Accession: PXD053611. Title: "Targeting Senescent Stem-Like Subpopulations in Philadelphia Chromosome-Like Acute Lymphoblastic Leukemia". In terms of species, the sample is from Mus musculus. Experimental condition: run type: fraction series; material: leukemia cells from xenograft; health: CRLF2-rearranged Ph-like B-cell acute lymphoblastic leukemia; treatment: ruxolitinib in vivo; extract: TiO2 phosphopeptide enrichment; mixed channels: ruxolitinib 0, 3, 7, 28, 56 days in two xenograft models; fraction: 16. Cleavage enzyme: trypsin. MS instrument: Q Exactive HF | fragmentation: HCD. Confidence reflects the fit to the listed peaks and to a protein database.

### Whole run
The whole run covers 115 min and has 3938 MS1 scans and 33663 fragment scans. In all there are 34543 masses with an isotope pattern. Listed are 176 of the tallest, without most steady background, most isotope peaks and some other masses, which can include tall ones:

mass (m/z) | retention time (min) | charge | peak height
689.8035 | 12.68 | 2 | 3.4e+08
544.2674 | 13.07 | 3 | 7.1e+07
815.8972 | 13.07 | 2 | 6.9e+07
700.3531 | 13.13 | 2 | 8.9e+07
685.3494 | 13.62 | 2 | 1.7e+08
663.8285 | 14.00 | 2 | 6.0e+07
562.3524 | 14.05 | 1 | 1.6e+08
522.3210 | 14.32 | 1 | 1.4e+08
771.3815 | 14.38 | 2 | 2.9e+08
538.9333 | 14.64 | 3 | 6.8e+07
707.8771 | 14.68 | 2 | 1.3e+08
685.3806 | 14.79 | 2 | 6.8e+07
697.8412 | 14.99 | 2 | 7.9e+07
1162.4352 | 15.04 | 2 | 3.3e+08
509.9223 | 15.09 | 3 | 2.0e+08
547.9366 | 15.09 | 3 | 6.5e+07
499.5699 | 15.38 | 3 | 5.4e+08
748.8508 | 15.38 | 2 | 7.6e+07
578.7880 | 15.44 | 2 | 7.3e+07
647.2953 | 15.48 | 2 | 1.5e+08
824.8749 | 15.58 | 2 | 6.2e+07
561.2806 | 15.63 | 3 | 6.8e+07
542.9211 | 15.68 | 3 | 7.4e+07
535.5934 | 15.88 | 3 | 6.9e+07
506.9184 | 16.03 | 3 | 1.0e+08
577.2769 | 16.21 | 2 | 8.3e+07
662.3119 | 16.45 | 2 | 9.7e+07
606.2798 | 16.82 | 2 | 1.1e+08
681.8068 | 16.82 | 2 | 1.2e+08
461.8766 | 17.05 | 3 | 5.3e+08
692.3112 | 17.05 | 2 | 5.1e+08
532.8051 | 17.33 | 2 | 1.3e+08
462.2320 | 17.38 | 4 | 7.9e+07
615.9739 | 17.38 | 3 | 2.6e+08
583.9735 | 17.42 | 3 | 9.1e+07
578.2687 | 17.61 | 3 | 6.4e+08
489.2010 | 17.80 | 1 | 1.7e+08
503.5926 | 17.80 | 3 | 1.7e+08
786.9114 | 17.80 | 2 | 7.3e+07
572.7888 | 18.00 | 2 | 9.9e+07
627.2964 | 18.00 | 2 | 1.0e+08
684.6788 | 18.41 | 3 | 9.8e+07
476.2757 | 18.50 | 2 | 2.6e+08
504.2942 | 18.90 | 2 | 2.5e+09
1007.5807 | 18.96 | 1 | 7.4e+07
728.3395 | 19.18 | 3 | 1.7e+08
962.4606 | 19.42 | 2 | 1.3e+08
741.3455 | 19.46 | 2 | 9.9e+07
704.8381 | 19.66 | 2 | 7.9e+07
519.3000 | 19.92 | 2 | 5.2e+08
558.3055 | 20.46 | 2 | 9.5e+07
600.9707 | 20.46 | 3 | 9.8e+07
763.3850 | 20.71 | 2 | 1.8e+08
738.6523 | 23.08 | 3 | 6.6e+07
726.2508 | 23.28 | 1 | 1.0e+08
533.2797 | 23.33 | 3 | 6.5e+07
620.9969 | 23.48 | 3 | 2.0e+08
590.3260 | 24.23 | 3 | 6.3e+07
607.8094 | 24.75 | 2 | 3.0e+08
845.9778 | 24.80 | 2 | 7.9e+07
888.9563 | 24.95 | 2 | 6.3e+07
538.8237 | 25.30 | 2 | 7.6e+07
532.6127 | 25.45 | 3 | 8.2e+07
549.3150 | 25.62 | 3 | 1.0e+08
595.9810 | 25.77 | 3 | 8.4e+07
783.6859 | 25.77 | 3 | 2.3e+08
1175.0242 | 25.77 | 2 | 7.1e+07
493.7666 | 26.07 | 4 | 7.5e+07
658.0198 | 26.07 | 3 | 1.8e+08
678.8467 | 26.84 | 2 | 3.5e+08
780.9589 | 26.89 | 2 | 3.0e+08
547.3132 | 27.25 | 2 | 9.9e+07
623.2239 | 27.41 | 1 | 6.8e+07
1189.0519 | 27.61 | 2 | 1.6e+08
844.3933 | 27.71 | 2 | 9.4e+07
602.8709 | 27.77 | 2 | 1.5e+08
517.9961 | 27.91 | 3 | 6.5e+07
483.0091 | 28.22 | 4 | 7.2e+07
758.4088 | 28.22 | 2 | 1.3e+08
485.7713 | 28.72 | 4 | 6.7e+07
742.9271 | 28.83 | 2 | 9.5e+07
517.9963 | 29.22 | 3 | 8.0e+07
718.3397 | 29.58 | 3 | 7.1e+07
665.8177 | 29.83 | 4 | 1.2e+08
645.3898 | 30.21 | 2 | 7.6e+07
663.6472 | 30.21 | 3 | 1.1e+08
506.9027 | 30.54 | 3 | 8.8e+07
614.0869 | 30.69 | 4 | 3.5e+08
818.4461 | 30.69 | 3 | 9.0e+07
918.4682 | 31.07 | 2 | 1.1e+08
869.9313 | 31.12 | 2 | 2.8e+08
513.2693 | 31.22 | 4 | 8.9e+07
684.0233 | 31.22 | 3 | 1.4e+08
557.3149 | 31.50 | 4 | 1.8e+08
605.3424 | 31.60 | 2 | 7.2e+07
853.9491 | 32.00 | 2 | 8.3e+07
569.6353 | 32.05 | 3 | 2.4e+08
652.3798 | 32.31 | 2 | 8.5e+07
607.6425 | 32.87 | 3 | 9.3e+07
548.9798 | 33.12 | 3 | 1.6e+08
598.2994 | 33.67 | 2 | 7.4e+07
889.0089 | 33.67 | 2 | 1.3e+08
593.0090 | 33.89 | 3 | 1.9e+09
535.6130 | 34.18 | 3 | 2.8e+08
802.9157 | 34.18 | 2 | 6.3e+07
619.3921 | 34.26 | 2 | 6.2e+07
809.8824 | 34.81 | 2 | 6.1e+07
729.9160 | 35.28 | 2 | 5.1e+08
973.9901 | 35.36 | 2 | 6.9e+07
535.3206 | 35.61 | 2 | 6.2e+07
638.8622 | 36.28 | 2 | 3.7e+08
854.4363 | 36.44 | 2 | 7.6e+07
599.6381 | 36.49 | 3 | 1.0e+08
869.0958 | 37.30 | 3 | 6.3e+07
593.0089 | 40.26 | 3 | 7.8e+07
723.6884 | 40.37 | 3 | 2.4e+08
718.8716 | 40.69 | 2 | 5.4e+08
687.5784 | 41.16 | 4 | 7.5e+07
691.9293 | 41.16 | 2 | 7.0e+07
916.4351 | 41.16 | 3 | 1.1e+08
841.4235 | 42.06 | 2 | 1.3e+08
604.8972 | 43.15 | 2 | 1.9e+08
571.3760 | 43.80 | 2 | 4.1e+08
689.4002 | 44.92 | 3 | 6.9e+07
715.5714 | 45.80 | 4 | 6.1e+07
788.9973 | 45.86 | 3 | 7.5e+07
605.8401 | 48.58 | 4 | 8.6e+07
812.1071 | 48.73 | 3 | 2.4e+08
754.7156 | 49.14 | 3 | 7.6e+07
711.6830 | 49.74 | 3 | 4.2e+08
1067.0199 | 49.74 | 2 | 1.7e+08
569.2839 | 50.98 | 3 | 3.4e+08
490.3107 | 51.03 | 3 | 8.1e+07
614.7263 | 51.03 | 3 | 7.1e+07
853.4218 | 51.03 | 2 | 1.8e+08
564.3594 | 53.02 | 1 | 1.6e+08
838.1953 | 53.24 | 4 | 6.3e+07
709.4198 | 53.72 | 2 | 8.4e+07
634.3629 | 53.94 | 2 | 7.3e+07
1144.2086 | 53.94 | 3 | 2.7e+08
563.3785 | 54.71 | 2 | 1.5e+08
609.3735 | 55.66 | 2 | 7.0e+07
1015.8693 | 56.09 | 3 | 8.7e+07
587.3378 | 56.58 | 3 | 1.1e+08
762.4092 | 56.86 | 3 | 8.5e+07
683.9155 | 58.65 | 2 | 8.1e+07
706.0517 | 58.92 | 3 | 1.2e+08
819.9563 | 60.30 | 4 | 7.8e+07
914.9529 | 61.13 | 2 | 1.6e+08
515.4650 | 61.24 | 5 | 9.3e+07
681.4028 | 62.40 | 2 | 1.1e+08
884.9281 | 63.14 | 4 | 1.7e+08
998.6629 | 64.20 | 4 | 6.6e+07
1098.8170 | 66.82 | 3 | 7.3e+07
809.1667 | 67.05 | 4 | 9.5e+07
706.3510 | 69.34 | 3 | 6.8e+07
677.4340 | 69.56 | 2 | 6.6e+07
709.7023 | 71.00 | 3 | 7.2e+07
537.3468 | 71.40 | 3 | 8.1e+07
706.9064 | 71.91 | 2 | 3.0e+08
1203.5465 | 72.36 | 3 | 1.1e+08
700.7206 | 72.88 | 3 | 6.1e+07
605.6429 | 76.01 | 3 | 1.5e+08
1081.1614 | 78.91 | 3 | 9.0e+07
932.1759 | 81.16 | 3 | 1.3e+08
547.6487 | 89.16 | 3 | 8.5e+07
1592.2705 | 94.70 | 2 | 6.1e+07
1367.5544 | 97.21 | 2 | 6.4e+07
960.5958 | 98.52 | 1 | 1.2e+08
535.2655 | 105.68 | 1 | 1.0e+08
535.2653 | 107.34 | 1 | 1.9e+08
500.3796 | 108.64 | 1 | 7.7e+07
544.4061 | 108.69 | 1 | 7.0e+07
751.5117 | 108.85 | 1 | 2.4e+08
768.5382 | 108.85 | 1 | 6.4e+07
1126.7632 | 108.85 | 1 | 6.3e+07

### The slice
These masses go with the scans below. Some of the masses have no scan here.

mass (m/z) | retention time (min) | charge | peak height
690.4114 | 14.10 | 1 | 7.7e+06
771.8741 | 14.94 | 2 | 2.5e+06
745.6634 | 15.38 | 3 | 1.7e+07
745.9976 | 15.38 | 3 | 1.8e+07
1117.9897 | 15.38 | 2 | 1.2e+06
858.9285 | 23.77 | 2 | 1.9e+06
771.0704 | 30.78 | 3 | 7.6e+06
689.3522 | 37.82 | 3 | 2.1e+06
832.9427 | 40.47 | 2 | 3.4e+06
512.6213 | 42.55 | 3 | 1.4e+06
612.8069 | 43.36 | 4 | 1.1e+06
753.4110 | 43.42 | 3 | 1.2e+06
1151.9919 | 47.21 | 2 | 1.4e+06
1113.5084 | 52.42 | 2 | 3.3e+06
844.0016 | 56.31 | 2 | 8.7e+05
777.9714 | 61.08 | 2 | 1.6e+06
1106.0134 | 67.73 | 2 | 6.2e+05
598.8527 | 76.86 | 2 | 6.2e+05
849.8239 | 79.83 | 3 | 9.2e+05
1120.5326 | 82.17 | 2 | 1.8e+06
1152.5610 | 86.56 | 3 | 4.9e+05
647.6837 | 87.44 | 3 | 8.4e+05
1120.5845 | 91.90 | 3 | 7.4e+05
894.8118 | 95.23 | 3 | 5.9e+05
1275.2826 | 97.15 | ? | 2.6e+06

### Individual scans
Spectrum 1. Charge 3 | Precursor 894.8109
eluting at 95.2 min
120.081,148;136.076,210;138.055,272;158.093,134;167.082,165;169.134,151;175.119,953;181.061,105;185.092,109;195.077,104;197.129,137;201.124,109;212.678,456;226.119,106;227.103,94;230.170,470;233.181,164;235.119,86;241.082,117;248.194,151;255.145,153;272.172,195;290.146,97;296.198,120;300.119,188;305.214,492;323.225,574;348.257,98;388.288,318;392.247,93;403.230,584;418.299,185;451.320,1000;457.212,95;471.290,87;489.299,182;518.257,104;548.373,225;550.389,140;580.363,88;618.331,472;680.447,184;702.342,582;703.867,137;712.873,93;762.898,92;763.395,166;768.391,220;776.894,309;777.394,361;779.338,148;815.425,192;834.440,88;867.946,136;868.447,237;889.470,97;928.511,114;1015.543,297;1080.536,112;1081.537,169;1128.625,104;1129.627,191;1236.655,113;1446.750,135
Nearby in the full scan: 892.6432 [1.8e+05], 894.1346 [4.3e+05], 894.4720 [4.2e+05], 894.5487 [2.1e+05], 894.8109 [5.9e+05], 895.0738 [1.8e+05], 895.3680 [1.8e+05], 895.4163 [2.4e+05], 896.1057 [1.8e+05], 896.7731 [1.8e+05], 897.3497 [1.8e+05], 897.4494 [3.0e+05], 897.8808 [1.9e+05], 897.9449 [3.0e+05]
Top candidate: [+304.2071]-SRTEQLTDSTEISLLPSDIDR picked at isotope +2
Reliability: secure, 99%
Peak identities: y(1)-NH3+ = 158.093, y(1)+ = 175.119, y(2)+ = 290.146, internal PSD = 300.119, intact tag = 305.214, b(1)+ = 392.247, y(3)+ = 403.230, y(4)+ = 518.257, b(8)++ = 618.331, y(6)+ = 702.342, b(11)++ = 776.894, b(11)++ iso1 = 777.394, y(7)+ = 815.425, b(13)-H2O++ = 867.946, b(13)-H2O++ iso1 = 868.447, b(5)-NH3+ = 889.470, y(8)+ = 928.511, y(9)+ = 1015.543, y(10)+ = 1128.625, y(10)+ iso1 = 1129.627

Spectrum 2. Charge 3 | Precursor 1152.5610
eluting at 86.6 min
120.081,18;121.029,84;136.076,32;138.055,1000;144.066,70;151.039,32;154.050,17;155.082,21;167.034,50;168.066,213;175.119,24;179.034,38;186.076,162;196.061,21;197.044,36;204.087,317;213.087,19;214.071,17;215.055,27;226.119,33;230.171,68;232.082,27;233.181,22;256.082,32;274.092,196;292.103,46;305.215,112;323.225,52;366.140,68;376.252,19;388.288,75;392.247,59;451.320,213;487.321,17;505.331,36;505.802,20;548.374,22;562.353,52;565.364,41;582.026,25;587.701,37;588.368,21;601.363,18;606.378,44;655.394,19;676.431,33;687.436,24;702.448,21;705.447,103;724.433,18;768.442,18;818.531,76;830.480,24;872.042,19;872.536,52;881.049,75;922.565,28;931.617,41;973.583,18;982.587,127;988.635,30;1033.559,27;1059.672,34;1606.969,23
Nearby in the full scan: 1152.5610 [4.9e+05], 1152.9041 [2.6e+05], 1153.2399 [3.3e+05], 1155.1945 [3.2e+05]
Top candidate: [+304.2071]-SITVLLGAHNK[+304.2071] with an N-glycan of about 1695 Da, composition not settled
Reliability: probable, 90%
Peak identities: ox HexNAc fragment = 138.055, ox HexNAc fragment = 144.066, ox HexNAc-2H2O = 168.066, ox HexNAc-H2O = 186.076, ox HexNAc = 204.087, ox NeuAc-H2O = 274.092, ox NeuAc = 292.103, intact tag = 305.215, ox HexHexNAc = 366.140, b(1)+ = 392.247, y(1)+ = 451.320, b(2)-H2O+ = 487.321, b(2)+ = 505.331, y(2)+ = 565.364, Y0+++ = 587.701, b(3)-H2O+ = 588.368, b(3)+ = 606.378, Y1+++ = 655.394, b(4)-H2O+ = 687.436, b(4)+ = 705.447, b(5)+ = 818.531, y(5)+ = 830.480, Y0++ = 881.049, b(6)+ = 931.617, Y1++ = 982.587, b(7)+ = 988.635, b(8)+ = 1059.672

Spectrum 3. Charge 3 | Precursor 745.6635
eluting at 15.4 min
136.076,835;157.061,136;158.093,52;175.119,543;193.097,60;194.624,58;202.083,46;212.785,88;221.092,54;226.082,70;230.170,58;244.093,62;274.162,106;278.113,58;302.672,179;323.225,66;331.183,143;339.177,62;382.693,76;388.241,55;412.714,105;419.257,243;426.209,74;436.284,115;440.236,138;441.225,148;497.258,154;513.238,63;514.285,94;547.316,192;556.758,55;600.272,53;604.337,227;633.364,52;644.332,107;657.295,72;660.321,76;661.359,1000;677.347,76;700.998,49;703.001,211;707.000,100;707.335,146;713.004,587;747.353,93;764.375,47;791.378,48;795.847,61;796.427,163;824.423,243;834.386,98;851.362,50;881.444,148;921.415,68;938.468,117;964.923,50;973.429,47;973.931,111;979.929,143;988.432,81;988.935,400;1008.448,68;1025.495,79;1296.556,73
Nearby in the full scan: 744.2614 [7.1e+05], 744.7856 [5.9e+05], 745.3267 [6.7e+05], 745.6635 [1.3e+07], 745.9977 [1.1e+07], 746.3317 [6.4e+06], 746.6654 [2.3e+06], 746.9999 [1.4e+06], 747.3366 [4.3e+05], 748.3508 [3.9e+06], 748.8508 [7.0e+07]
Top candidate: [+304.2071]-NQGGYGGSSSSSSYGS[+79.9663]GRR
Reliability: secure, 98%
Peak identities: imm(Y) = 136.076, y(1)-NH3+ = 158.093, y(1)+ = 175.119, internal GY-CO = 193.097, y(3)++ = 194.624, internal GGS = 202.083, internal GY = 221.092, internal GGY = 278.113, y(6)-H3PO4++ = 339.177, y(7)-H3PO4++ = 382.693, y(3)+ = 388.241, b(1)+ = 419.257, y(8)-H3PO4++ = 426.209, y(10)-H3PO4++ = 513.238, y(5)-H3PO4+ = 514.285, b(2)+ = 547.316, y(11)-H3PO4++ = 556.758, y(12)-H3PO4++ = 600.272, b(3)+ = 604.337, a(4)+ = 633.364, b(4)-NH3+ = 644.332, y(14)-H3PO4++ = 657.295, b(4)+ = 661.359, y(6)-H3PO4+ = 677.347, p-H3PO4+++ = 713.004, y(7)-H3PO4+ = 764.375, y(17)-H3PO4++ = 795.847, a(5)+ = 796.427, b(5)+ = 824.423, b(6)+ = 881.444, b(7)+ = 938.468, b(8)+ = 1025.495

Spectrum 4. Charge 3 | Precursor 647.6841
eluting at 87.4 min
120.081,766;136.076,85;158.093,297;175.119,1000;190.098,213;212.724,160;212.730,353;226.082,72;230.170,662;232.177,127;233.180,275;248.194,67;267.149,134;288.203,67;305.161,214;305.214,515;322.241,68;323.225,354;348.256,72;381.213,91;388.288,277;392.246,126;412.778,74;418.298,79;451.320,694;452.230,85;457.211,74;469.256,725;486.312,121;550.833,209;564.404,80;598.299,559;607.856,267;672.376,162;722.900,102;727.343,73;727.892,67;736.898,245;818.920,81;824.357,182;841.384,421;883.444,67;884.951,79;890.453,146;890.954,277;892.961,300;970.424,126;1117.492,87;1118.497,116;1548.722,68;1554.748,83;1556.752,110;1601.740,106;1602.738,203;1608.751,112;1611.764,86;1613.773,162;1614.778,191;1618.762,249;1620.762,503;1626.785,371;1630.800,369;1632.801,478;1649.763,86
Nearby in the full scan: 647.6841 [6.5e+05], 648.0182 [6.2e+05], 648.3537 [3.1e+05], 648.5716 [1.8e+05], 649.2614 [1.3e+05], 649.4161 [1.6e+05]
Top candidate: [+304.2071]-SK[+304.2071]FENEEFFR
Reliability: secure, 99%
Peak identities: imm(F) = 120.081, y(1)-NH3+ = 158.093, y(1)+ = 175.119, y(2)-NH3+ = 305.161, intact tag = 305.214, b(1)+ = 392.246, b(2)++ = 412.778, y(3)-NH3+ = 452.230, y(3)+ = 469.256, b(3)++ = 486.312, b(4)++ = 550.833, y(4)+ = 598.299, b(5)++ = 607.856, b(6)++ = 672.376, y(5)+ = 727.343, b(7)-H2O++ = 727.892, b(7)++ = 736.898, y(6)-NH3+ = 824.357, y(6)+ = 841.384, y(7)+ = 970.424, y(8)+ = 1117.492, y(8)+ iso1 = 1118.497

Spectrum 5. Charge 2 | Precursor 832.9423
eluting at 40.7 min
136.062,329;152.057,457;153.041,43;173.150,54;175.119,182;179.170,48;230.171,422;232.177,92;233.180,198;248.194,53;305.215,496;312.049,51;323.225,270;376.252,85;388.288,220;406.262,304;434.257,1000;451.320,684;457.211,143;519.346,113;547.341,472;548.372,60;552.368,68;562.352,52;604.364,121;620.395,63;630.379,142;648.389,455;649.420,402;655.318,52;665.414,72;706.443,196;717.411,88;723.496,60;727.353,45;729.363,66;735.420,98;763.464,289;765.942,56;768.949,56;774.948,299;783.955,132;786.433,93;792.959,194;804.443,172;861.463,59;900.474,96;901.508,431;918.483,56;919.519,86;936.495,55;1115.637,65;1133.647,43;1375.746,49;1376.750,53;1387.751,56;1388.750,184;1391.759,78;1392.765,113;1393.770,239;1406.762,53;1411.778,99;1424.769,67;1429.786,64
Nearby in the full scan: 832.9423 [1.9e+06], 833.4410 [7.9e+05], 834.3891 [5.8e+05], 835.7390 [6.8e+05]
Top candidate: [+304.2071]-ELTSS[+79.9663]GGPTK[+304.2071]
Reliability: probable, 95%
Peak identities: intact tag = 305.215, a(1)+ = 406.262, b(1)+ = 434.257, y(1)+ = 451.320, a(2)+ = 519.346, b(2)+ = 547.341, y(2)+ = 552.368, a(3)+ = 620.395, b(3)-H2O+ = 630.379, b(3)+ = 648.389, y(3)+ = 649.420, y(4)+ = 706.443, b(4)-H2O+ = 717.411, b(4)+ = 735.420, y(5)+ = 763.464, p-H3PO4++ = 783.955, b(5)-H3PO4+ = 804.443, b(6)-H3PO4+ = 861.463, b(7)-H3PO4+ = 918.483, y(7)-H3PO4+ = 919.519, y(9)-H3PO4+ = 1133.647

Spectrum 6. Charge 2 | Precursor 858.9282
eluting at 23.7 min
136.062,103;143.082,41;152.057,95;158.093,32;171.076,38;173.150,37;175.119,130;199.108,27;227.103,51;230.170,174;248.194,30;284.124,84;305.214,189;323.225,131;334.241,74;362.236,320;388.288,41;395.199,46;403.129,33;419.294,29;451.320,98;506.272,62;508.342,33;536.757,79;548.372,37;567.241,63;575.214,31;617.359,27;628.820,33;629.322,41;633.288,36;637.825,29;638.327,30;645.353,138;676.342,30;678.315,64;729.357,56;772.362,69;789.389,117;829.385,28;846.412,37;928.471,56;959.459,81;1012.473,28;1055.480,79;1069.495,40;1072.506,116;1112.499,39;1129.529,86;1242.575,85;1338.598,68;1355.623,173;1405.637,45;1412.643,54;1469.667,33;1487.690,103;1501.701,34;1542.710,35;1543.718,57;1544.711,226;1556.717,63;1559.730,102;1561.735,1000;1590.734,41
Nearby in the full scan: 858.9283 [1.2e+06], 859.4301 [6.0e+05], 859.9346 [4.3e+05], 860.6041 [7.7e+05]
Top candidate: [+304.2071]-GP[+15.9949]P[+15.9949]GP[+15.9949]P[+15.9949]GP[+15.9949]P[+15.9949]GPSFR
Reliability: favoured, 75%
Alternative assignments: another sequence or form [outside chance, 25%]
Peak identities: y(1)-NH3+ = 158.093, y(1)+ = 175.119, internal P[+15.9949]P[+15.9949]G = 284.124, intact tag = 305.214, a(1)+ = 334.241, b(1)+ = 362.236, y(7)++ = 395.199, y(4)+ = 506.272, y(10)++ = 536.757, internal P[+15.9949]P[+15.9949]GP[+15.9949]P[+15.9949]G = 567.241, a(4)+ = 617.359, b(4)+ = 645.353, y(6)+ = 676.342, y(13)++ = 678.315, y(7)-NH3+ = 772.362, y(7)+ = 789.389, y(8)-NH3+ = 829.385, y(8)+ = 846.412, b(7)+ = 928.471, y(9)+ = 959.459, y(10)-NH3+ = 1055.480, y(10)+ = 1072.506, y(11)-NH3+ = 1112.499, y(11)+ = 1129.529, y(12)+ = 1242.575, y(13)-NH3+ = 1338.598, y(13)+ = 1355.623

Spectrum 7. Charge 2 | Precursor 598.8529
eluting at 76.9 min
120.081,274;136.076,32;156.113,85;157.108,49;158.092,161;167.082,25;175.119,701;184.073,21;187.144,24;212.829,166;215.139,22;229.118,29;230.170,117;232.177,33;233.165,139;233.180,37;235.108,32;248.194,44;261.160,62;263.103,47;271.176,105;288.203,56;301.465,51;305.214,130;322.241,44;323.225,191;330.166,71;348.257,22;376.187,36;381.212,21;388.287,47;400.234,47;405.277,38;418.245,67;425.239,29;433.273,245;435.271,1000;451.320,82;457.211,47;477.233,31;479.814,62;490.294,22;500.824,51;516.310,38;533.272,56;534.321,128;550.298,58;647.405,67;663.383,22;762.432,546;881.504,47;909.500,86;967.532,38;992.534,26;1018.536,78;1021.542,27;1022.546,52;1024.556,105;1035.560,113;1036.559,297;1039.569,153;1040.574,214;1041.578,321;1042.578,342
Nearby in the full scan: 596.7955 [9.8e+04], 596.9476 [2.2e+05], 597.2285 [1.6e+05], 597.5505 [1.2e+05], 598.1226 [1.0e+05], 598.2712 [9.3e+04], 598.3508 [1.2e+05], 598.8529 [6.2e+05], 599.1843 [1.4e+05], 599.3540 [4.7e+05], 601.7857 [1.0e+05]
Top candidate: [+304.2071]-QTLDFLR
Reliability: secure, 99%
Peak identities: imm(F) = 120.081, y(1)-H2O+ = 157.108, y(1)-NH3+ = 158.092, y(1)+ = 175.119, internal TL-CO = 187.144, internal TL = 215.139, internal LD = 229.118, internal FL-CO = 233.165, internal DF-CO = 235.108, internal FL = 261.160, internal DF = 263.103, y(2)-NH3+ = 271.176, y(2)+ = 288.203, intact tag = 305.214, internal TLD = 330.166, internal LDF = 376.187, a(1)+ = 405.277, y(3)-NH3+ = 418.245, b(1)+ = 433.273, y(3)+ = 435.271, internal TLDF = 477.233, b(2)-H2O+ = 516.310, y(4)-NH3+ = 533.272, b(2)+ = 534.321, y(4)+ = 550.298, b(3)+ = 647.405, y(5)+ = 663.383, b(4)+ = 762.432, a(5)+ = 881.504, b(5)+ = 909.500

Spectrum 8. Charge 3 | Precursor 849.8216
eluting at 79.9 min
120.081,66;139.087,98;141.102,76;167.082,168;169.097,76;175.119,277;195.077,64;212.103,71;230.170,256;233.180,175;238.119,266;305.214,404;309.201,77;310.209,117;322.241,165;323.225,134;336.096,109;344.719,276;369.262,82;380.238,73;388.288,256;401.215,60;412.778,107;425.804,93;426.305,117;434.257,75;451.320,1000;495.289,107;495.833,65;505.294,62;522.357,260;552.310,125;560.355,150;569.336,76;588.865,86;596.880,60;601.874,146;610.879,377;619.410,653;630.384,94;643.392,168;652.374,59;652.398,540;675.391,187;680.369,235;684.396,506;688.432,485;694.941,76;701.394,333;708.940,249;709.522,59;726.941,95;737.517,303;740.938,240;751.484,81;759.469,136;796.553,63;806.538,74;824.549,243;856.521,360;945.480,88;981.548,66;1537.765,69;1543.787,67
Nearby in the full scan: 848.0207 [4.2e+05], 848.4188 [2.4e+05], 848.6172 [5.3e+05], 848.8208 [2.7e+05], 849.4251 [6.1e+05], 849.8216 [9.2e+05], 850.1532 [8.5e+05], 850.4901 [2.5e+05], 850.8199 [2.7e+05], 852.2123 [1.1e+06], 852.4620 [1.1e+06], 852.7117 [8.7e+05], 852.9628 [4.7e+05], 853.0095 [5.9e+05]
Top candidate: [+304.2071]-K[+304.2071]SPPTTM[+15.9949]LLPAS[+79.9663]PAK[+304.2071]
Reliability: secure, 99%
Peak identities: internal PA-CO = 141.102, internal PA = 169.097, intact tag = 305.214, y(3)++ = 310.209, internal PAS[+79.9663] = 336.096, y(4)-H3PO4++ = 344.719, b(1)++ = 369.262, y(5)-H3PO4++ = 380.238, b(2)++ = 412.778, y(1)+ = 451.320, y(2)+ = 522.357, b(5)++ = 560.355, b(6)-H2O++ = 601.874, b(6)++ = 610.879, y(3)+ = 619.410, b(7)-H2O++ = 675.391, b(7)++ = 684.396, y(4)-H3PO4+ = 688.432, a(1)+ = 709.522, b(1)+ = 737.517, b(8)++ = 740.938, y(5)-H3PO4+ = 759.469, a(2)+ = 796.553, b(2)-H2O+ = 806.538, b(2)+ = 824.549, y(6)-H3PO4+ = 856.521

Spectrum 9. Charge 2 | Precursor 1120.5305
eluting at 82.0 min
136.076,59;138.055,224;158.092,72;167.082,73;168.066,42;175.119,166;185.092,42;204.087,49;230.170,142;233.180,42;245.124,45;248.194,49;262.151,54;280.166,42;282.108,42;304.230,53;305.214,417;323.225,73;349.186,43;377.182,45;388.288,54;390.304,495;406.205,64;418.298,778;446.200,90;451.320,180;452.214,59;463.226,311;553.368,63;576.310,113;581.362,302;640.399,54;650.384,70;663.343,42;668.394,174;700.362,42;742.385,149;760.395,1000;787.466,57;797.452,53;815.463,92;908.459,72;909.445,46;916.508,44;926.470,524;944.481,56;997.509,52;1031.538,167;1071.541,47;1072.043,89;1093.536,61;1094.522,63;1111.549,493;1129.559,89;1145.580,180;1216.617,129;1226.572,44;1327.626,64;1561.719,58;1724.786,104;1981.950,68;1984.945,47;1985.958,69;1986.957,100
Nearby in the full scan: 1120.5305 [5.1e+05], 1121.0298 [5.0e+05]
Top candidate: [+304.2071]-IYSFTDNAPS[+79.9663]PSIGGSSR
Reliability: secure, 99%
Peak identities: imm(Y) = 136.076, y(1)-NH3+ = 158.092, internal PS-H2O = 167.082, y(1)+ = 175.119, internal PS = 185.092, y(2)-NH3+ = 245.124, y(2)+ = 262.151, intact tag = 305.214, y(3)+ = 349.186, a(1)+ = 390.304, y(4)+ = 406.205, b(1)+ = 418.298, y(5)-NH3+ = 446.200, y(5)+ = 463.226, a(2)+ = 553.368, y(6)+ = 576.310, b(2)+ = 581.362, a(3)+ = 640.399, b(3)-H2O+ = 650.384, y(7)+ = 663.343, b(3)+ = 668.394, y(8)-H2O+ = 742.385, y(8)+ = 760.395, a(4)+ = 787.466, b(4)-H2O+ = 797.452, b(4)+ = 815.463, b(5)+ = 916.508, y(10)-H3PO4+ = 926.470, y(11)-H3PO4+ = 997.509, b(6)+ = 1031.538, p-H3PO4++ = 1071.541, p-H3PO4++ iso1 = 1072.043, y(12)-H3PO4+ = 1111.549, b(7)+ = 1145.580, b(8)+ = 1216.617, y(13)-H3PO4+ = 1226.572, y(14)-H3PO4+ = 1327.626, y(16)-H3PO4+ = 1561.719, y(17)-H3PO4+ = 1724.786

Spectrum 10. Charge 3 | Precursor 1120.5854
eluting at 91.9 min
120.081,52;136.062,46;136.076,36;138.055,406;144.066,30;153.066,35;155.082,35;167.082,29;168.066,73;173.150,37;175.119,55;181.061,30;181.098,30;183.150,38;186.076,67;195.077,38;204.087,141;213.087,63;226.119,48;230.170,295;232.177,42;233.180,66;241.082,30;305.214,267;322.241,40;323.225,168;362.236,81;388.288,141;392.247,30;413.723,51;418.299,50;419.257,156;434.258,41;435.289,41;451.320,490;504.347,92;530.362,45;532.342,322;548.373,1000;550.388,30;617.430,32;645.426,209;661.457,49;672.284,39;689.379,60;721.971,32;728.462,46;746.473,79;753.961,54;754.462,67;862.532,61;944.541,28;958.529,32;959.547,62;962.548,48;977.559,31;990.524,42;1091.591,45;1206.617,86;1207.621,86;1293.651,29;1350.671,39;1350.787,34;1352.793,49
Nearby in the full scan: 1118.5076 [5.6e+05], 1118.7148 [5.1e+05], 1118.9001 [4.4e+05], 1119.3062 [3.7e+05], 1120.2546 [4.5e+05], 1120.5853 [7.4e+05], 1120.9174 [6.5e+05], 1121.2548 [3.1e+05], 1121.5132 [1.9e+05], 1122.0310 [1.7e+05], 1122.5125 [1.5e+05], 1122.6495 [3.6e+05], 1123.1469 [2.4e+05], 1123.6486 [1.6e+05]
Top candidate: [+304.2071]-GGLLTSEEDSGFSTS[+79.9663]PK[+304.2071]DNSLPK[+304.2071] picked at isotope +1
Reliability: favoured, 65%
Alternative assignments: [+304.2071]-GGLLTSEEDSGFS[+79.9663]TSPK[+304.2071]DNSLPK[+304.2071] picked at isotope +1 [outside chance, 20%]; [+304.2071]-GGLLTSEEDSGFST[+79.9663]SPK[+304.2071]DNSLPK[+304.2071] picked at isotope +1 [outside chance, 10%]
The fragments leave the site open.
Peak identities (first sequence): imm(F) = 120.081, intact tag = 305.214, b(1)+ = 362.236, b(2)+ = 419.257, y(1)+ = 451.320, a(3)+ = 504.347, y(2)-H2O+ = 530.362, b(3)+ = 532.342, y(2)+ = 548.373, a(4)+ = 617.430, b(4)+ = 645.426, y(3)+ = 661.457, b(5)-H2O+ = 728.462, b(5)+ = 746.473, y(8)++ = 753.961, y(8)++ iso1 = 754.462, y(5)+ = 862.532, b(7)-H2O+ = 944.541, y(6)-H2O+ = 959.547, b(7)+ = 962.548, y(6)+ = 977.559, b(8)+ = 1091.591, b(9)+ = 1206.617, b(9)+ iso1 = 1207.621, b(10)+ = 1293.651, b(11)+ = 1350.671

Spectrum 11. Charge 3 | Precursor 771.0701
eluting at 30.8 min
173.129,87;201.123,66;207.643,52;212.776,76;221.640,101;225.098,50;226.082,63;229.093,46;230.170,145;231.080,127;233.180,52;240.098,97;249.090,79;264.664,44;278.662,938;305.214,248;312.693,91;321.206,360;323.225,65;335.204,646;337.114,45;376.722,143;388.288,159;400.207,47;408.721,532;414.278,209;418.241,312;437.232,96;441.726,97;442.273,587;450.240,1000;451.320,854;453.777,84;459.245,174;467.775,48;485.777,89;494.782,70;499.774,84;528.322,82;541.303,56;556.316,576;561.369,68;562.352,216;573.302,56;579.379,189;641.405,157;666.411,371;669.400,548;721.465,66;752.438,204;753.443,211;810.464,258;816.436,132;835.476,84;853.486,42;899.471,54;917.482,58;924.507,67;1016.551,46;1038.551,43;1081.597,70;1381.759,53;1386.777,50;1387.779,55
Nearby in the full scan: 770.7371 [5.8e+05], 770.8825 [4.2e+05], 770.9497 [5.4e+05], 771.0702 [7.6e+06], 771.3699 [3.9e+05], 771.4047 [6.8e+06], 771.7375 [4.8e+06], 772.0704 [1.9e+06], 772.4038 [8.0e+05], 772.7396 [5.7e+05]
Top candidate: [+304.2071]-HNLM[+15.9949]TVEQNNGSSQK[+304.2071]
Reliability: secure, 99%
Peak identities: internal TV-CO = 173.129, internal TV = 201.123, b(1)++ = 221.640, internal NN = 229.093, internal M[+15.9949]T-H2O = 231.080, internal M[+15.9949]T = 249.090, b(2)++ = 278.662, intact tag = 305.214, b(3)++ = 335.204, b(4)-NH3++ = 400.207, b(4)++ = 408.721, a(1)+ = 414.278, b(1)+ = 442.273, b(5)-H2O++ = 450.240, y(1)+ = 451.320, b(5)++ = 459.245, b(6)-H2O++ = 499.774, a(2)+ = 528.322, b(2)+ = 556.316, y(2)-H2O+ = 561.369, y(2)-NH3+ = 562.352, b(7)++ = 573.302, y(2)+ = 579.379, a(3)+ = 641.405, y(3)+ = 666.411, b(3)+ = 669.400, b(4)-CH4SO+ = 752.438, y(4)+ = 753.443, y(5)+ = 810.464, b(4)+ = 816.436, b(5)-CH4SO+ = 853.486, b(5)-H2O+ = 899.471, b(5)+ = 917.482, y(6)+ = 924.507, b(6)+ = 1016.551, y(7)+ = 1038.551, b(7)-CH4SO+ = 1081.597

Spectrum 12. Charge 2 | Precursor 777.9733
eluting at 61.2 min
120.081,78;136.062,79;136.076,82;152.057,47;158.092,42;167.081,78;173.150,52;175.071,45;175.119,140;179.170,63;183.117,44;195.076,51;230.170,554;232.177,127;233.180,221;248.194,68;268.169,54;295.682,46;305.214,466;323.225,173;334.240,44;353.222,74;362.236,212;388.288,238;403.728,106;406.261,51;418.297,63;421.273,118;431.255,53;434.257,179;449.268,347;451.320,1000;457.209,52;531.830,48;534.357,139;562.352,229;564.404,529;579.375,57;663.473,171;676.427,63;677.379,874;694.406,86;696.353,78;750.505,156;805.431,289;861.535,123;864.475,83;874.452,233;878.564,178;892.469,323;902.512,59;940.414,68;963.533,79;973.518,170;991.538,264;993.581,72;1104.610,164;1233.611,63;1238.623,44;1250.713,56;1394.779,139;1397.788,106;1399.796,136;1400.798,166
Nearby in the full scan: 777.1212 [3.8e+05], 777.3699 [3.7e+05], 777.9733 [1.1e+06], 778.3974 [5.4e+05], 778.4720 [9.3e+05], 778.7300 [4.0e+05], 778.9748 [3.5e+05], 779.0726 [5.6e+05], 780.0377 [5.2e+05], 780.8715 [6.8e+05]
Top candidate: [+304.2071]-GSIDQSVLK[+304.2071]
Reliability: secure, 99%
Peak identities: intact tag = 305.214, a(1)+ = 334.240, b(1)+ = 362.236, a(2)+ = 421.273, b(2)-H2O+ = 431.255, b(2)+ = 449.268, y(1)+ = 451.320, a(3)+ = 534.357, b(3)+ = 562.352, y(2)+ = 564.404, y(3)+ = 663.473, b(4)+ = 677.379, y(4)+ = 750.505, b(5)+ = 805.431, y(5)-NH3+ = 861.535, a(6)+ = 864.475, b(6)-H2O+ = 874.452, y(5)+ = 878.564, b(6)+ = 892.469, b(7)+ = 991.538

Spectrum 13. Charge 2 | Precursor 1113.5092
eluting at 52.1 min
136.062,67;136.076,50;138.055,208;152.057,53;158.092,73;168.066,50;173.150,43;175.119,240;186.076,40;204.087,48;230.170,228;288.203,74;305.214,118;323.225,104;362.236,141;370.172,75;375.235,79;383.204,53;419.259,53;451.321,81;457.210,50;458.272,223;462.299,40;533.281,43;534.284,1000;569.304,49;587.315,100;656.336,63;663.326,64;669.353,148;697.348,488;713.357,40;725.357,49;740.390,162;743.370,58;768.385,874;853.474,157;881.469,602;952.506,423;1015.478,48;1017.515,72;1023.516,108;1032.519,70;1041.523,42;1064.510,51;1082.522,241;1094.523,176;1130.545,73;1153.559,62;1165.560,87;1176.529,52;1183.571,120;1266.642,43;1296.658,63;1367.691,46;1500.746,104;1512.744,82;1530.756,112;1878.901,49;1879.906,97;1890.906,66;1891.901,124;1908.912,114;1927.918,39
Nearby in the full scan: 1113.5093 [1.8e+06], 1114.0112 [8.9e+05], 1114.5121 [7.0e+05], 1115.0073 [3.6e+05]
Top candidate: [+304.2071]-GGDYALAPGS[+79.9663]QSSEM[+15.9949]SLR
Reliability: uncertain, 40%
Alternative assignments: [+304.2071]-GGDYALAPGSQSS[+79.9663]EM[+15.9949]SLR [outside chance, 30%]; [+304.2071]-GGDYALAPGSQS[+79.9663]SEM[+15.9949]SLR [outside chance, 25%]
The fragments leave the site open.
Peak identities (first sequence): imm(Y) = 136.076, y(1)-NH3+ = 158.092, y(1)+ = 175.119, y(2)+ = 288.203, intact tag = 305.214, b(1)+ = 362.236, y(3)+ = 375.235, b(2)+ = 419.259, y(4)-CH4SO+ = 458.272, b(3)+ = 534.284, y(5)-CH4SO+ = 587.315, a(4)+ = 669.353, b(4)+ = 697.348, a(5)+ = 740.390, b(5)+ = 768.385, a(6)+ = 853.474, b(6)+ = 881.469, b(7)+ = 952.506, p-H3PO4++ = 1064.510, y(11)-H3PO4+ = 1176.529

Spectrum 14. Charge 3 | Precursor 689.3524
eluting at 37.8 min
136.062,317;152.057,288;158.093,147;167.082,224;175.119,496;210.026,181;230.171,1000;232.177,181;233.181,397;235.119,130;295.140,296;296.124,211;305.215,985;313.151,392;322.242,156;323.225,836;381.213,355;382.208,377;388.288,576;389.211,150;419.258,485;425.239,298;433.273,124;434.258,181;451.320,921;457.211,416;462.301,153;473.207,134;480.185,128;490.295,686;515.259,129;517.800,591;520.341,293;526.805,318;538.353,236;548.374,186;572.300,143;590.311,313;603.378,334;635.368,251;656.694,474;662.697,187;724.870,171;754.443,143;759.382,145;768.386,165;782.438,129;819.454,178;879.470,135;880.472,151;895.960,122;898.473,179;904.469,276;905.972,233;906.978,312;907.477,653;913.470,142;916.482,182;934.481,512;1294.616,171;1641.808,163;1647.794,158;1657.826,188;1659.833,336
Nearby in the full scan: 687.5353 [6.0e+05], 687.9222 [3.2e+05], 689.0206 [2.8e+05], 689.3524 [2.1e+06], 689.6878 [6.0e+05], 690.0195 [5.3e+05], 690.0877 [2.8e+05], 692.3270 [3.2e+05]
Top candidate: [+304.2071]-NALSEDSVGRDS[+79.9663]K[+304.2071]
Reliability: probable, 85%
Alternative assignments: [+304.2071]-NALSEDS[+79.9663]VGRDSK[+304.2071] [outside chance, 10%]
The fragments leave the site open.
Peak identities (first sequence): intact tag = 305.215, b(1)+ = 419.258, y(1)+ = 451.320, a(2)+ = 462.301, b(2)+ = 490.295, y(7)-H3PO4++ = 517.800, y(2)-H3PO4+ = 520.341, b(3)+ = 603.378, y(3)-H3PO4+ = 635.368, p-H3PO4+++ = 656.694, b(11)++ = 724.870, b(12)-H3PO4++ = 759.382, b(5)+ = 819.454, b(6)+ = 934.481, y(12)+ = 1647.794

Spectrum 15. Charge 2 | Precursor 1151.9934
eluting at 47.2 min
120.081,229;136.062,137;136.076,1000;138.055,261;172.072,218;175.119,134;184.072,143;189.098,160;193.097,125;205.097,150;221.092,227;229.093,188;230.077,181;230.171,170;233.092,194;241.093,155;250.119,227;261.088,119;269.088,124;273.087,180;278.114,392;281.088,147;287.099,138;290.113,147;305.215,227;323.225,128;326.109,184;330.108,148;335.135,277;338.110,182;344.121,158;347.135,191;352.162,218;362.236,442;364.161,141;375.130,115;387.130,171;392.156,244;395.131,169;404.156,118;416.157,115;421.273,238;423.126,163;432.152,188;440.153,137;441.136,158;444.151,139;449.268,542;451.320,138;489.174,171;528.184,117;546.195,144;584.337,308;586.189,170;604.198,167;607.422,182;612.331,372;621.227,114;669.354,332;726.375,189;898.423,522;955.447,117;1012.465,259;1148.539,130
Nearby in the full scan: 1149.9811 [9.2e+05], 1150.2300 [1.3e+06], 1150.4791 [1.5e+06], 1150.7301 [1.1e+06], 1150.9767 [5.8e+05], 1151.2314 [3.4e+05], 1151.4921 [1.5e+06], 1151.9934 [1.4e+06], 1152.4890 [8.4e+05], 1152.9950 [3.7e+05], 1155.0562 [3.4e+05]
Top candidate: [+304.2071]-GSYGGGDGGYNGFGGDGGNYGGG
Reliability: favoured, 65%
Alternative assignments: another sequence or form [outside chance, 35%]
Peak identities: imm(F) = 120.081, imm(Y) = 136.076, y(3)-H2O+ = 172.072, internal GGN = 229.093, internal GGD = 230.077, internal YGG = 278.114, internal GGGD = 287.099, intact tag = 305.215, y(4)-H2O+ = 335.135, internal DGGN = 344.121, b(1)+ = 362.236, internal GGYN = 392.156, a(2)+ = 421.273, b(2)+ = 449.268, a(3)+ = 584.337, b(3)+ = 612.331, b(4)+ = 669.354, b(5)+ = 726.375, b(7)+ = 898.423, b(8)+ = 955.447, b(9)+ = 1012.465

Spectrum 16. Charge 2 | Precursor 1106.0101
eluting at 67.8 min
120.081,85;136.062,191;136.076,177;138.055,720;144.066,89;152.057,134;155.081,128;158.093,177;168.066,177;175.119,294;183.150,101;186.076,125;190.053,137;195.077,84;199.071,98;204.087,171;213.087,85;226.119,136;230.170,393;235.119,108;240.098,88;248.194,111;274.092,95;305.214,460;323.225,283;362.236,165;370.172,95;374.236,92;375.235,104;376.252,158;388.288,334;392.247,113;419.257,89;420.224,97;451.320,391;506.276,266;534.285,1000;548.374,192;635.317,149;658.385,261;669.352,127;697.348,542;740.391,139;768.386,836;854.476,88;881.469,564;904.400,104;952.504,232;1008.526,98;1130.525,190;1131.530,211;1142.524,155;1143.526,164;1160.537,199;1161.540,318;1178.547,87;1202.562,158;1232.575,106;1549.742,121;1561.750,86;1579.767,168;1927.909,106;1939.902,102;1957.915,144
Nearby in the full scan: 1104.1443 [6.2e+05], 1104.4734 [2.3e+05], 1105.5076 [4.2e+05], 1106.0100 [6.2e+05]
Top candidate: [+304.2071]-GGDYALAPGSQSS[+79.9663]EMSLR picked at isotope +1
Reliability: uncertain, 45%
Alternative assignments: [+304.2071]-GGDYALAPGS[+79.9663]QSSEMSLR picked at isotope +1 [outside chance, 35%]; [+304.2071]-GGDYALAPGSQS[+79.9663]SEMSLR picked at isotope +1 [outside chance, 15%]
The fragments leave the site open.
Peak identities (first sequence): imm(Y) = 136.076, y(1)-NH3+ = 158.093, y(1)+ = 175.119, internal APG = 226.119, intact tag = 305.214, b(1)+ = 362.236, internal PGSQ = 370.172, y(3)+ = 375.235, b(2)+ = 419.257, y(4)+ = 506.276, b(3)+ = 534.285, y(5)+ = 635.317, a(4)+ = 669.352, b(4)+ = 697.348, a(5)+ = 740.391, b(5)+ = 768.386, b(6)+ = 881.469, b(7)+ = 952.504, y(11)-H3PO4+ = 1160.537, y(11)-H3PO4+ iso1 = 1161.540

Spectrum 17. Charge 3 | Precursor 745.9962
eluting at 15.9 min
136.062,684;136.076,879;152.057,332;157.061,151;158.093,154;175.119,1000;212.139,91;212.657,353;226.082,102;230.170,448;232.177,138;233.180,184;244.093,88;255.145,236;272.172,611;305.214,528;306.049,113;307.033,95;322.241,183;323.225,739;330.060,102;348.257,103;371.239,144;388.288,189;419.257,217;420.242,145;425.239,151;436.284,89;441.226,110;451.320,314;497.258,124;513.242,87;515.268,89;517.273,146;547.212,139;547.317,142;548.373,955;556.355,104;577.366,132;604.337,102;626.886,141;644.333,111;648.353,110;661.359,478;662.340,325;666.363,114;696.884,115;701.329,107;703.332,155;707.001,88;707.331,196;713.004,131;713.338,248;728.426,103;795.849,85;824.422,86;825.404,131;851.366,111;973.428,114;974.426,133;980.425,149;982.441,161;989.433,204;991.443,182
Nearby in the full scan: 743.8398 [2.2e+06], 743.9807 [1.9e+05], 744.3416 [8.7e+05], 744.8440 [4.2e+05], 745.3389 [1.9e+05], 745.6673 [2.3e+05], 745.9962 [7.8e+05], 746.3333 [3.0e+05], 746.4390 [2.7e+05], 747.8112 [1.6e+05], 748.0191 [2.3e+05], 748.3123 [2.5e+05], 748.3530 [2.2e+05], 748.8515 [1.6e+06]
Top candidate: [+304.2071]-NQGGYGGSSSS[+79.9663]SSYGSGRR picked at isotope +1
Reliability: outside chance, 20%
Alternative assignments: [+304.2071]-NQGGYGGSSSSS[+79.9663]SYGSGRR picked at isotope +1 [outside chance, 20%]; [+304.2071]-NQGGYGGSSS[+79.9663]SSSYGSGRR picked at isotope +1 [outside chance, 15%]; [+304.2071]-NQGGYGGSSSSSS[+79.9663]YGSGRR picked at isotope +1 [outside chance, 15%]; another sequence or form [outside chance, 30%]
The fragments leave the site open.
Peak identities (first sequence): imm(Y) = 136.076, y(1)-NH3+ = 158.093, y(1)+ = 175.119, intact tag = 305.214, b(1)+ = 419.257, y(10)-H3PO4++ = 513.242, y(5)-NH3+ = 515.268, b(2)+ = 547.317, b(3)+ = 604.337, b(4)-NH3+ = 644.333, b(4)+ = 661.359, p-H3PO4+++ = 713.004, p-H3PO4+++ iso1 = 713.338, y(17)-H3PO4++ = 795.849, b(5)+ = 824.422

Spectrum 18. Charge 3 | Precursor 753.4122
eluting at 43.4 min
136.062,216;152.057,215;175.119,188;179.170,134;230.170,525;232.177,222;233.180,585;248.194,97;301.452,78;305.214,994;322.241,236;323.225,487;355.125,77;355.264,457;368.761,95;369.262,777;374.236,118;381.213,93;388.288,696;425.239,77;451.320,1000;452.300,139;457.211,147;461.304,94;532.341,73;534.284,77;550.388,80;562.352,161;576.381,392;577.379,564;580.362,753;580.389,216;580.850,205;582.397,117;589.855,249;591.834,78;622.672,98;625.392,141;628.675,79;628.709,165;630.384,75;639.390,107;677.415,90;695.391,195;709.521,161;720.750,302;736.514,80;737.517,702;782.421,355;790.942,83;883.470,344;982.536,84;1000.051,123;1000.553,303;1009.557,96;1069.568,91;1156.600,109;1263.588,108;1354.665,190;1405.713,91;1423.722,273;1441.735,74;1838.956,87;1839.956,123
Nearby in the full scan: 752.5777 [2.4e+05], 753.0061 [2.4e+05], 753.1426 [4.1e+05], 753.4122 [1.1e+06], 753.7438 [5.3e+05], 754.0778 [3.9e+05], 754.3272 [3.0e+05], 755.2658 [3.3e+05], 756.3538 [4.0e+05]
Top candidate: [+304.2071]-K[+304.2071]PS[+79.9663]TSSVTSDEK[+304.2071]
Reliability: favoured, 70%
Alternative assignments: [+304.2071]-K[+304.2071]PST[+79.9663]SSVTSDEK[+304.2071] [outside chance, 20%]
The fragments leave the site open.
Peak identities (first sequence): intact tag = 305.214, b(1)++ = 369.262, y(1)+ = 451.320, b(3)-H3PO4++ = 452.300, y(2)-H2O+ = 562.352, y(2)+ = 580.362, b(6)-H3PO4++ = 589.855, b(7)-H3PO4++ = 639.390, y(3)+ = 695.391, a(1)+ = 709.521, p-H3PO4+++ = 720.750, b(1)+ = 737.517, y(4)+ = 782.421, b(10)-H3PO4++ = 790.942, y(5)+ = 883.470, y(6)+ = 982.536, y(7)+ = 1069.568, y(8)+ = 1156.600, y(11)-H3PO4+ = 1423.722

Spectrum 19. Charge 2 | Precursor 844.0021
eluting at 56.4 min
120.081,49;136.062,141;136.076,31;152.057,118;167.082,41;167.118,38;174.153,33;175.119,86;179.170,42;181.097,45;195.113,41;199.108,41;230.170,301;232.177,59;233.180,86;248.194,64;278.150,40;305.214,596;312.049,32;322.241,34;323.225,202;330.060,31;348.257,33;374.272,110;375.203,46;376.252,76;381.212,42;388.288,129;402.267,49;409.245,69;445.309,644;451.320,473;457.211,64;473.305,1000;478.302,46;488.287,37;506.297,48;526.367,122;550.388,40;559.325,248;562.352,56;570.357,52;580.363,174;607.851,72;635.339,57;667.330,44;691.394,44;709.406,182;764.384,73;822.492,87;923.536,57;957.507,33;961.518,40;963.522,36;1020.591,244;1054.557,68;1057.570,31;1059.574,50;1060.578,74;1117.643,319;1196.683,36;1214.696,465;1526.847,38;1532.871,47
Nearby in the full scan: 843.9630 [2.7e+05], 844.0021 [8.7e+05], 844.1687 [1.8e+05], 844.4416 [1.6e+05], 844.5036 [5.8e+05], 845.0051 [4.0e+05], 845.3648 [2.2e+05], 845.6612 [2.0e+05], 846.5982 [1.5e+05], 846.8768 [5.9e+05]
Top candidate: [+304.2071]-PAPPPTIEEK[+304.2071]
Reliability: secure, 99%
Peak identities: internal PP-CO = 167.118, internal PT-H2O = 181.097, internal PP = 195.113, internal PT = 199.108, intact tag = 305.214, a(1)+ = 374.272, b(1)+ = 402.267, internal PPTI = 409.245, a(2)+ = 445.309, y(1)+ = 451.320, b(2)+ = 473.305, internal PPPTI = 506.297, y(7)++ = 559.325, y(2)-H2O+ = 562.352, b(3)+ = 570.357, y(2)+ = 580.363, y(8)++ = 607.851, internal PPPTIE = 635.339, internal PPTIEE = 667.330, y(3)-H2O+ = 691.394, y(3)+ = 709.406, y(4)+ = 822.492, y(5)+ = 923.536, y(6)+ = 1020.591, y(7)+ = 1117.643, y(8)-H2O+ = 1196.683, y(8)+ = 1214.696

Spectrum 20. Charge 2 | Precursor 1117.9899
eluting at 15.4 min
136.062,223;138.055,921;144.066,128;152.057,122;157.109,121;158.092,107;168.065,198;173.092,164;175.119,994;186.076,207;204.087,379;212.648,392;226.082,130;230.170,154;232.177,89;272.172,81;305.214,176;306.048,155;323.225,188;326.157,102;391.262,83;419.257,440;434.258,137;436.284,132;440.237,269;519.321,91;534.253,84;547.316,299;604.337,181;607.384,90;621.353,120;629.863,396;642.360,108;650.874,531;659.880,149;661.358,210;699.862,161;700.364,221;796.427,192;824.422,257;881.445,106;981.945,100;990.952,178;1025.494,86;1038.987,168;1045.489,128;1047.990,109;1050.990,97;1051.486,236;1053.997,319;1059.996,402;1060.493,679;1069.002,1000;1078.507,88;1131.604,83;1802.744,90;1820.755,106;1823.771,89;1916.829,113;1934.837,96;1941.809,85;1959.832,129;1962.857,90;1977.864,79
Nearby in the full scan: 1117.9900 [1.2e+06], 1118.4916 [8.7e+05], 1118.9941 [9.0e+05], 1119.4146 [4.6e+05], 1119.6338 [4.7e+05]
Top candidate: [+304.2071]-NQGGYGGSSSSSSYGS[+79.9663]GRR
Reliability: uncertain, 45%
Alternative assignments: [+304.2071]-NQGGYGGSSSSSS[+79.9663]YGSGRR [outside chance, 10%]; [+304.2071]-NQGGYGGSSSSS[+79.9663]SYGSGRR [outside chance, 10%]; [+304.2071]-NQGGYGGSSSS[+79.9663]SSYGSGRR [outside chance, 5%]; another sequence or form [outside chance, 30%]
The fragments leave the site open.
Peak identities (first sequence): y(1)-H2O+ = 157.109, y(1)-NH3+ = 158.092, y(1)+ = 175.119, intact tag = 305.214, a(1)+ = 391.262, b(1)+ = 419.257, a(2)+ = 519.321, b(2)+ = 547.316, b(3)+ = 604.337, b(4)+ = 661.358, a(5)+ = 796.427, b(5)+ = 824.422, b(6)+ = 881.445, b(18)-H3PO4++ = 981.945, b(8)+ = 1025.494, p-H3PO4++ = 1069.002

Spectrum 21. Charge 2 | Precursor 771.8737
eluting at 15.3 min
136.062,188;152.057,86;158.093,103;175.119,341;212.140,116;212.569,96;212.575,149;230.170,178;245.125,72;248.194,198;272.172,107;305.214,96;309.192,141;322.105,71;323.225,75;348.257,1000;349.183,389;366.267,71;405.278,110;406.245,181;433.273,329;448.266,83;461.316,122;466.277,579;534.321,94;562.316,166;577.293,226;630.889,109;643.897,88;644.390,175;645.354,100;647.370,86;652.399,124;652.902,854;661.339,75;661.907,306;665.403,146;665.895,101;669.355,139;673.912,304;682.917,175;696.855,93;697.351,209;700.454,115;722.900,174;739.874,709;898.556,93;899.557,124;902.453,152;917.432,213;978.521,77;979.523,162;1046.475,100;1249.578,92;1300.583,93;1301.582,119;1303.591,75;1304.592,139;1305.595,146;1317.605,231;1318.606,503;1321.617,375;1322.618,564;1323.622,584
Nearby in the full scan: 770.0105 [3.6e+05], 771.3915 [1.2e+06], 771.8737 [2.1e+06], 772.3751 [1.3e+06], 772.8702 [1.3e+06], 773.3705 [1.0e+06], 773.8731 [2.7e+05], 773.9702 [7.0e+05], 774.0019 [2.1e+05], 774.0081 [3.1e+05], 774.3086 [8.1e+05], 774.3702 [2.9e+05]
Top candidate: [+304.2071]-QEM[+15.9949]QEVQ[+0.9840]SSR
Reliability: favoured, 65%
Alternative assignments: another sequence or form [outside chance, 35%]
Peak identities: y(1)-NH3+ = 158.093, y(1)+ = 175.119, y(2)-NH3+ = 245.125, intact tag = 305.214, y(3)+ = 349.183, a(1)+ = 405.278, b(1)+ = 433.273, a(2)+ = 534.321, b(2)+ = 562.316, y(5)+ = 577.293, b(3)-CH4SO+ = 645.354, p-CH4SO++ = 739.874, b(5)-CH4SO+ = 902.453, y(8)-CH4SO+ = 917.432, y(9)-CH4SO+ = 1046.475

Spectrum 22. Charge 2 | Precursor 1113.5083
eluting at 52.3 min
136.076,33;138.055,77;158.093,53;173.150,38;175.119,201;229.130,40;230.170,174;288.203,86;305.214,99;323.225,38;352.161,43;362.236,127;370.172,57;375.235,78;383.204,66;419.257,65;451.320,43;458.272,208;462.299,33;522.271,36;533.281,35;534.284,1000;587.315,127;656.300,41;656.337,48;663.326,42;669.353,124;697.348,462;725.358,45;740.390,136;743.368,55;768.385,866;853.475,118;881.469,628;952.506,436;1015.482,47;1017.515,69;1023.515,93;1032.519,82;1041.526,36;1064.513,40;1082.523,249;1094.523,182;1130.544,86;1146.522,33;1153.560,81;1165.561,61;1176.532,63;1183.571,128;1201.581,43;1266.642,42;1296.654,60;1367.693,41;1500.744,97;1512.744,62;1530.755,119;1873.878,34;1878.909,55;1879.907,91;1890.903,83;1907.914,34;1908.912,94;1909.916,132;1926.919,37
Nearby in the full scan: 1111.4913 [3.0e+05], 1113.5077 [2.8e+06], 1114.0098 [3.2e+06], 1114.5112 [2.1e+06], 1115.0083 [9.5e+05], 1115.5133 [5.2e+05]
Top candidate: [+304.2071]-GGDYALAPGS[+79.9663]QSSEM[+15.9949]SLR
Reliability: uncertain, 40%
Alternative assignments: [+304.2071]-GGDYALAPGSQSS[+79.9663]EM[+15.9949]SLR [outside chance, 30%]; [+304.2071]-GGDYALAPGSQS[+79.9663]SEM[+15.9949]SLR [outside chance, 30%]
The fragments leave the site open.
Peak identities (first sequence): imm(Y) = 136.076, y(1)-NH3+ = 158.093, y(1)+ = 175.119, y(2)+ = 288.203, intact tag = 305.214, b(1)+ = 362.236, y(3)+ = 375.235, b(2)+ = 419.257, y(4)-CH4SO+ = 458.272, y(4)+ = 522.271, b(3)+ = 534.284, y(5)-CH4SO+ = 587.315, a(4)+ = 669.353, b(4)+ = 697.348, a(5)+ = 740.390, b(5)+ = 768.385, a(6)+ = 853.475, b(6)+ = 881.469, b(7)+ = 952.506, p-H3PO4++ = 1064.513, y(11)-H3PO4+ = 1176.532

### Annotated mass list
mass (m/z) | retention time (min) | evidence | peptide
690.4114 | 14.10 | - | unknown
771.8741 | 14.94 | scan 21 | [+304.2071]-QEM[+15.9949]QEVQ[+0.9840]SSR (uncertain)
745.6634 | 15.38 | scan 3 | [+304.2071]-NQGGYGGSSSSSSYGS[+79.9663]GRR
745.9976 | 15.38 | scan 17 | [+304.2071]-NQGGYGGSSSS[+79.9663]SSYGSGRR picked at isotope +1 (only a guess)
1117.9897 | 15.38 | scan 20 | [+304.2071]-NQGGYGGSSSSSSYGS[+79.9663]GRR (only a guess)
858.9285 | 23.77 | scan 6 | [+304.2071]-GP[+15.9949]P[+15.9949]GP[+15.9949]P[+15.9949]GP[+15.9949]P[+15.9949]GPSFR (uncertain)
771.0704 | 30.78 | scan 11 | [+304.2071]-HNLM[+15.9949]TVEQNNGSSQK[+304.2071]
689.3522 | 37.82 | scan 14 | [+304.2071]-NALSEDSVGRDS[+79.9663]K[+304.2071] (site uncertain)
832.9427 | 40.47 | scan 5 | [+304.2071]-ELTSS[+79.9663]GGPTK[+304.2071]
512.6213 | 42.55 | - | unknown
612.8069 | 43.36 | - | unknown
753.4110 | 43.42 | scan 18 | [+304.2071]-K[+304.2071]PS[+79.9663]TSSVTSDEK[+304.2071] (site uncertain)
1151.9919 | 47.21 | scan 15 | [+304.2071]-GSYGGGDGGYNGFGGDGGNYGGG (uncertain)
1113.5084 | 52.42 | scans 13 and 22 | [+304.2071]-GGDYALAPGS[+79.9663]QSSEM[+15.9949]SLR (site uncertain)
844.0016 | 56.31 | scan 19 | [+304.2071]-PAPPPTIEEK[+304.2071]
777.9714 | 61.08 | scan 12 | [+304.2071]-GSIDQSVLK[+304.2071]
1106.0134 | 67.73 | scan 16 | [+304.2071]-GGDYALAPGSQSS[+79.9663]EMSLR picked at isotope +1 (site uncertain)
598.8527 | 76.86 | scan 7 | [+304.2071]-QTLDFLR
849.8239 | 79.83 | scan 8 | [+304.2071]-K[+304.2071]SPPTTM[+15.9949]LLPAS[+79.9663]PAK[+304.2071]
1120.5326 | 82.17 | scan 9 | [+304.2071]-IYSFTDNAPS[+79.9663]PSIGGSSR
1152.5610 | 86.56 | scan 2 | [+304.2071]-SITVLLGAHNK[+304.2071] carrying about 1695 Da of N-glycan of unsettled composition
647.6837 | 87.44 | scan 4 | [+304.2071]-SK[+304.2071]FENEEFFR
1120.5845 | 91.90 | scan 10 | [+304.2071]-GGLLTSEEDSGFSTS[+79.9663]PK[+304.2071]DNSLPK[+304.2071] picked at isotope +1 (site uncertain)
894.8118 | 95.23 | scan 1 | [+304.2071]-SRTEQLTDSTEISLLPSDIDR picked at isotope +2
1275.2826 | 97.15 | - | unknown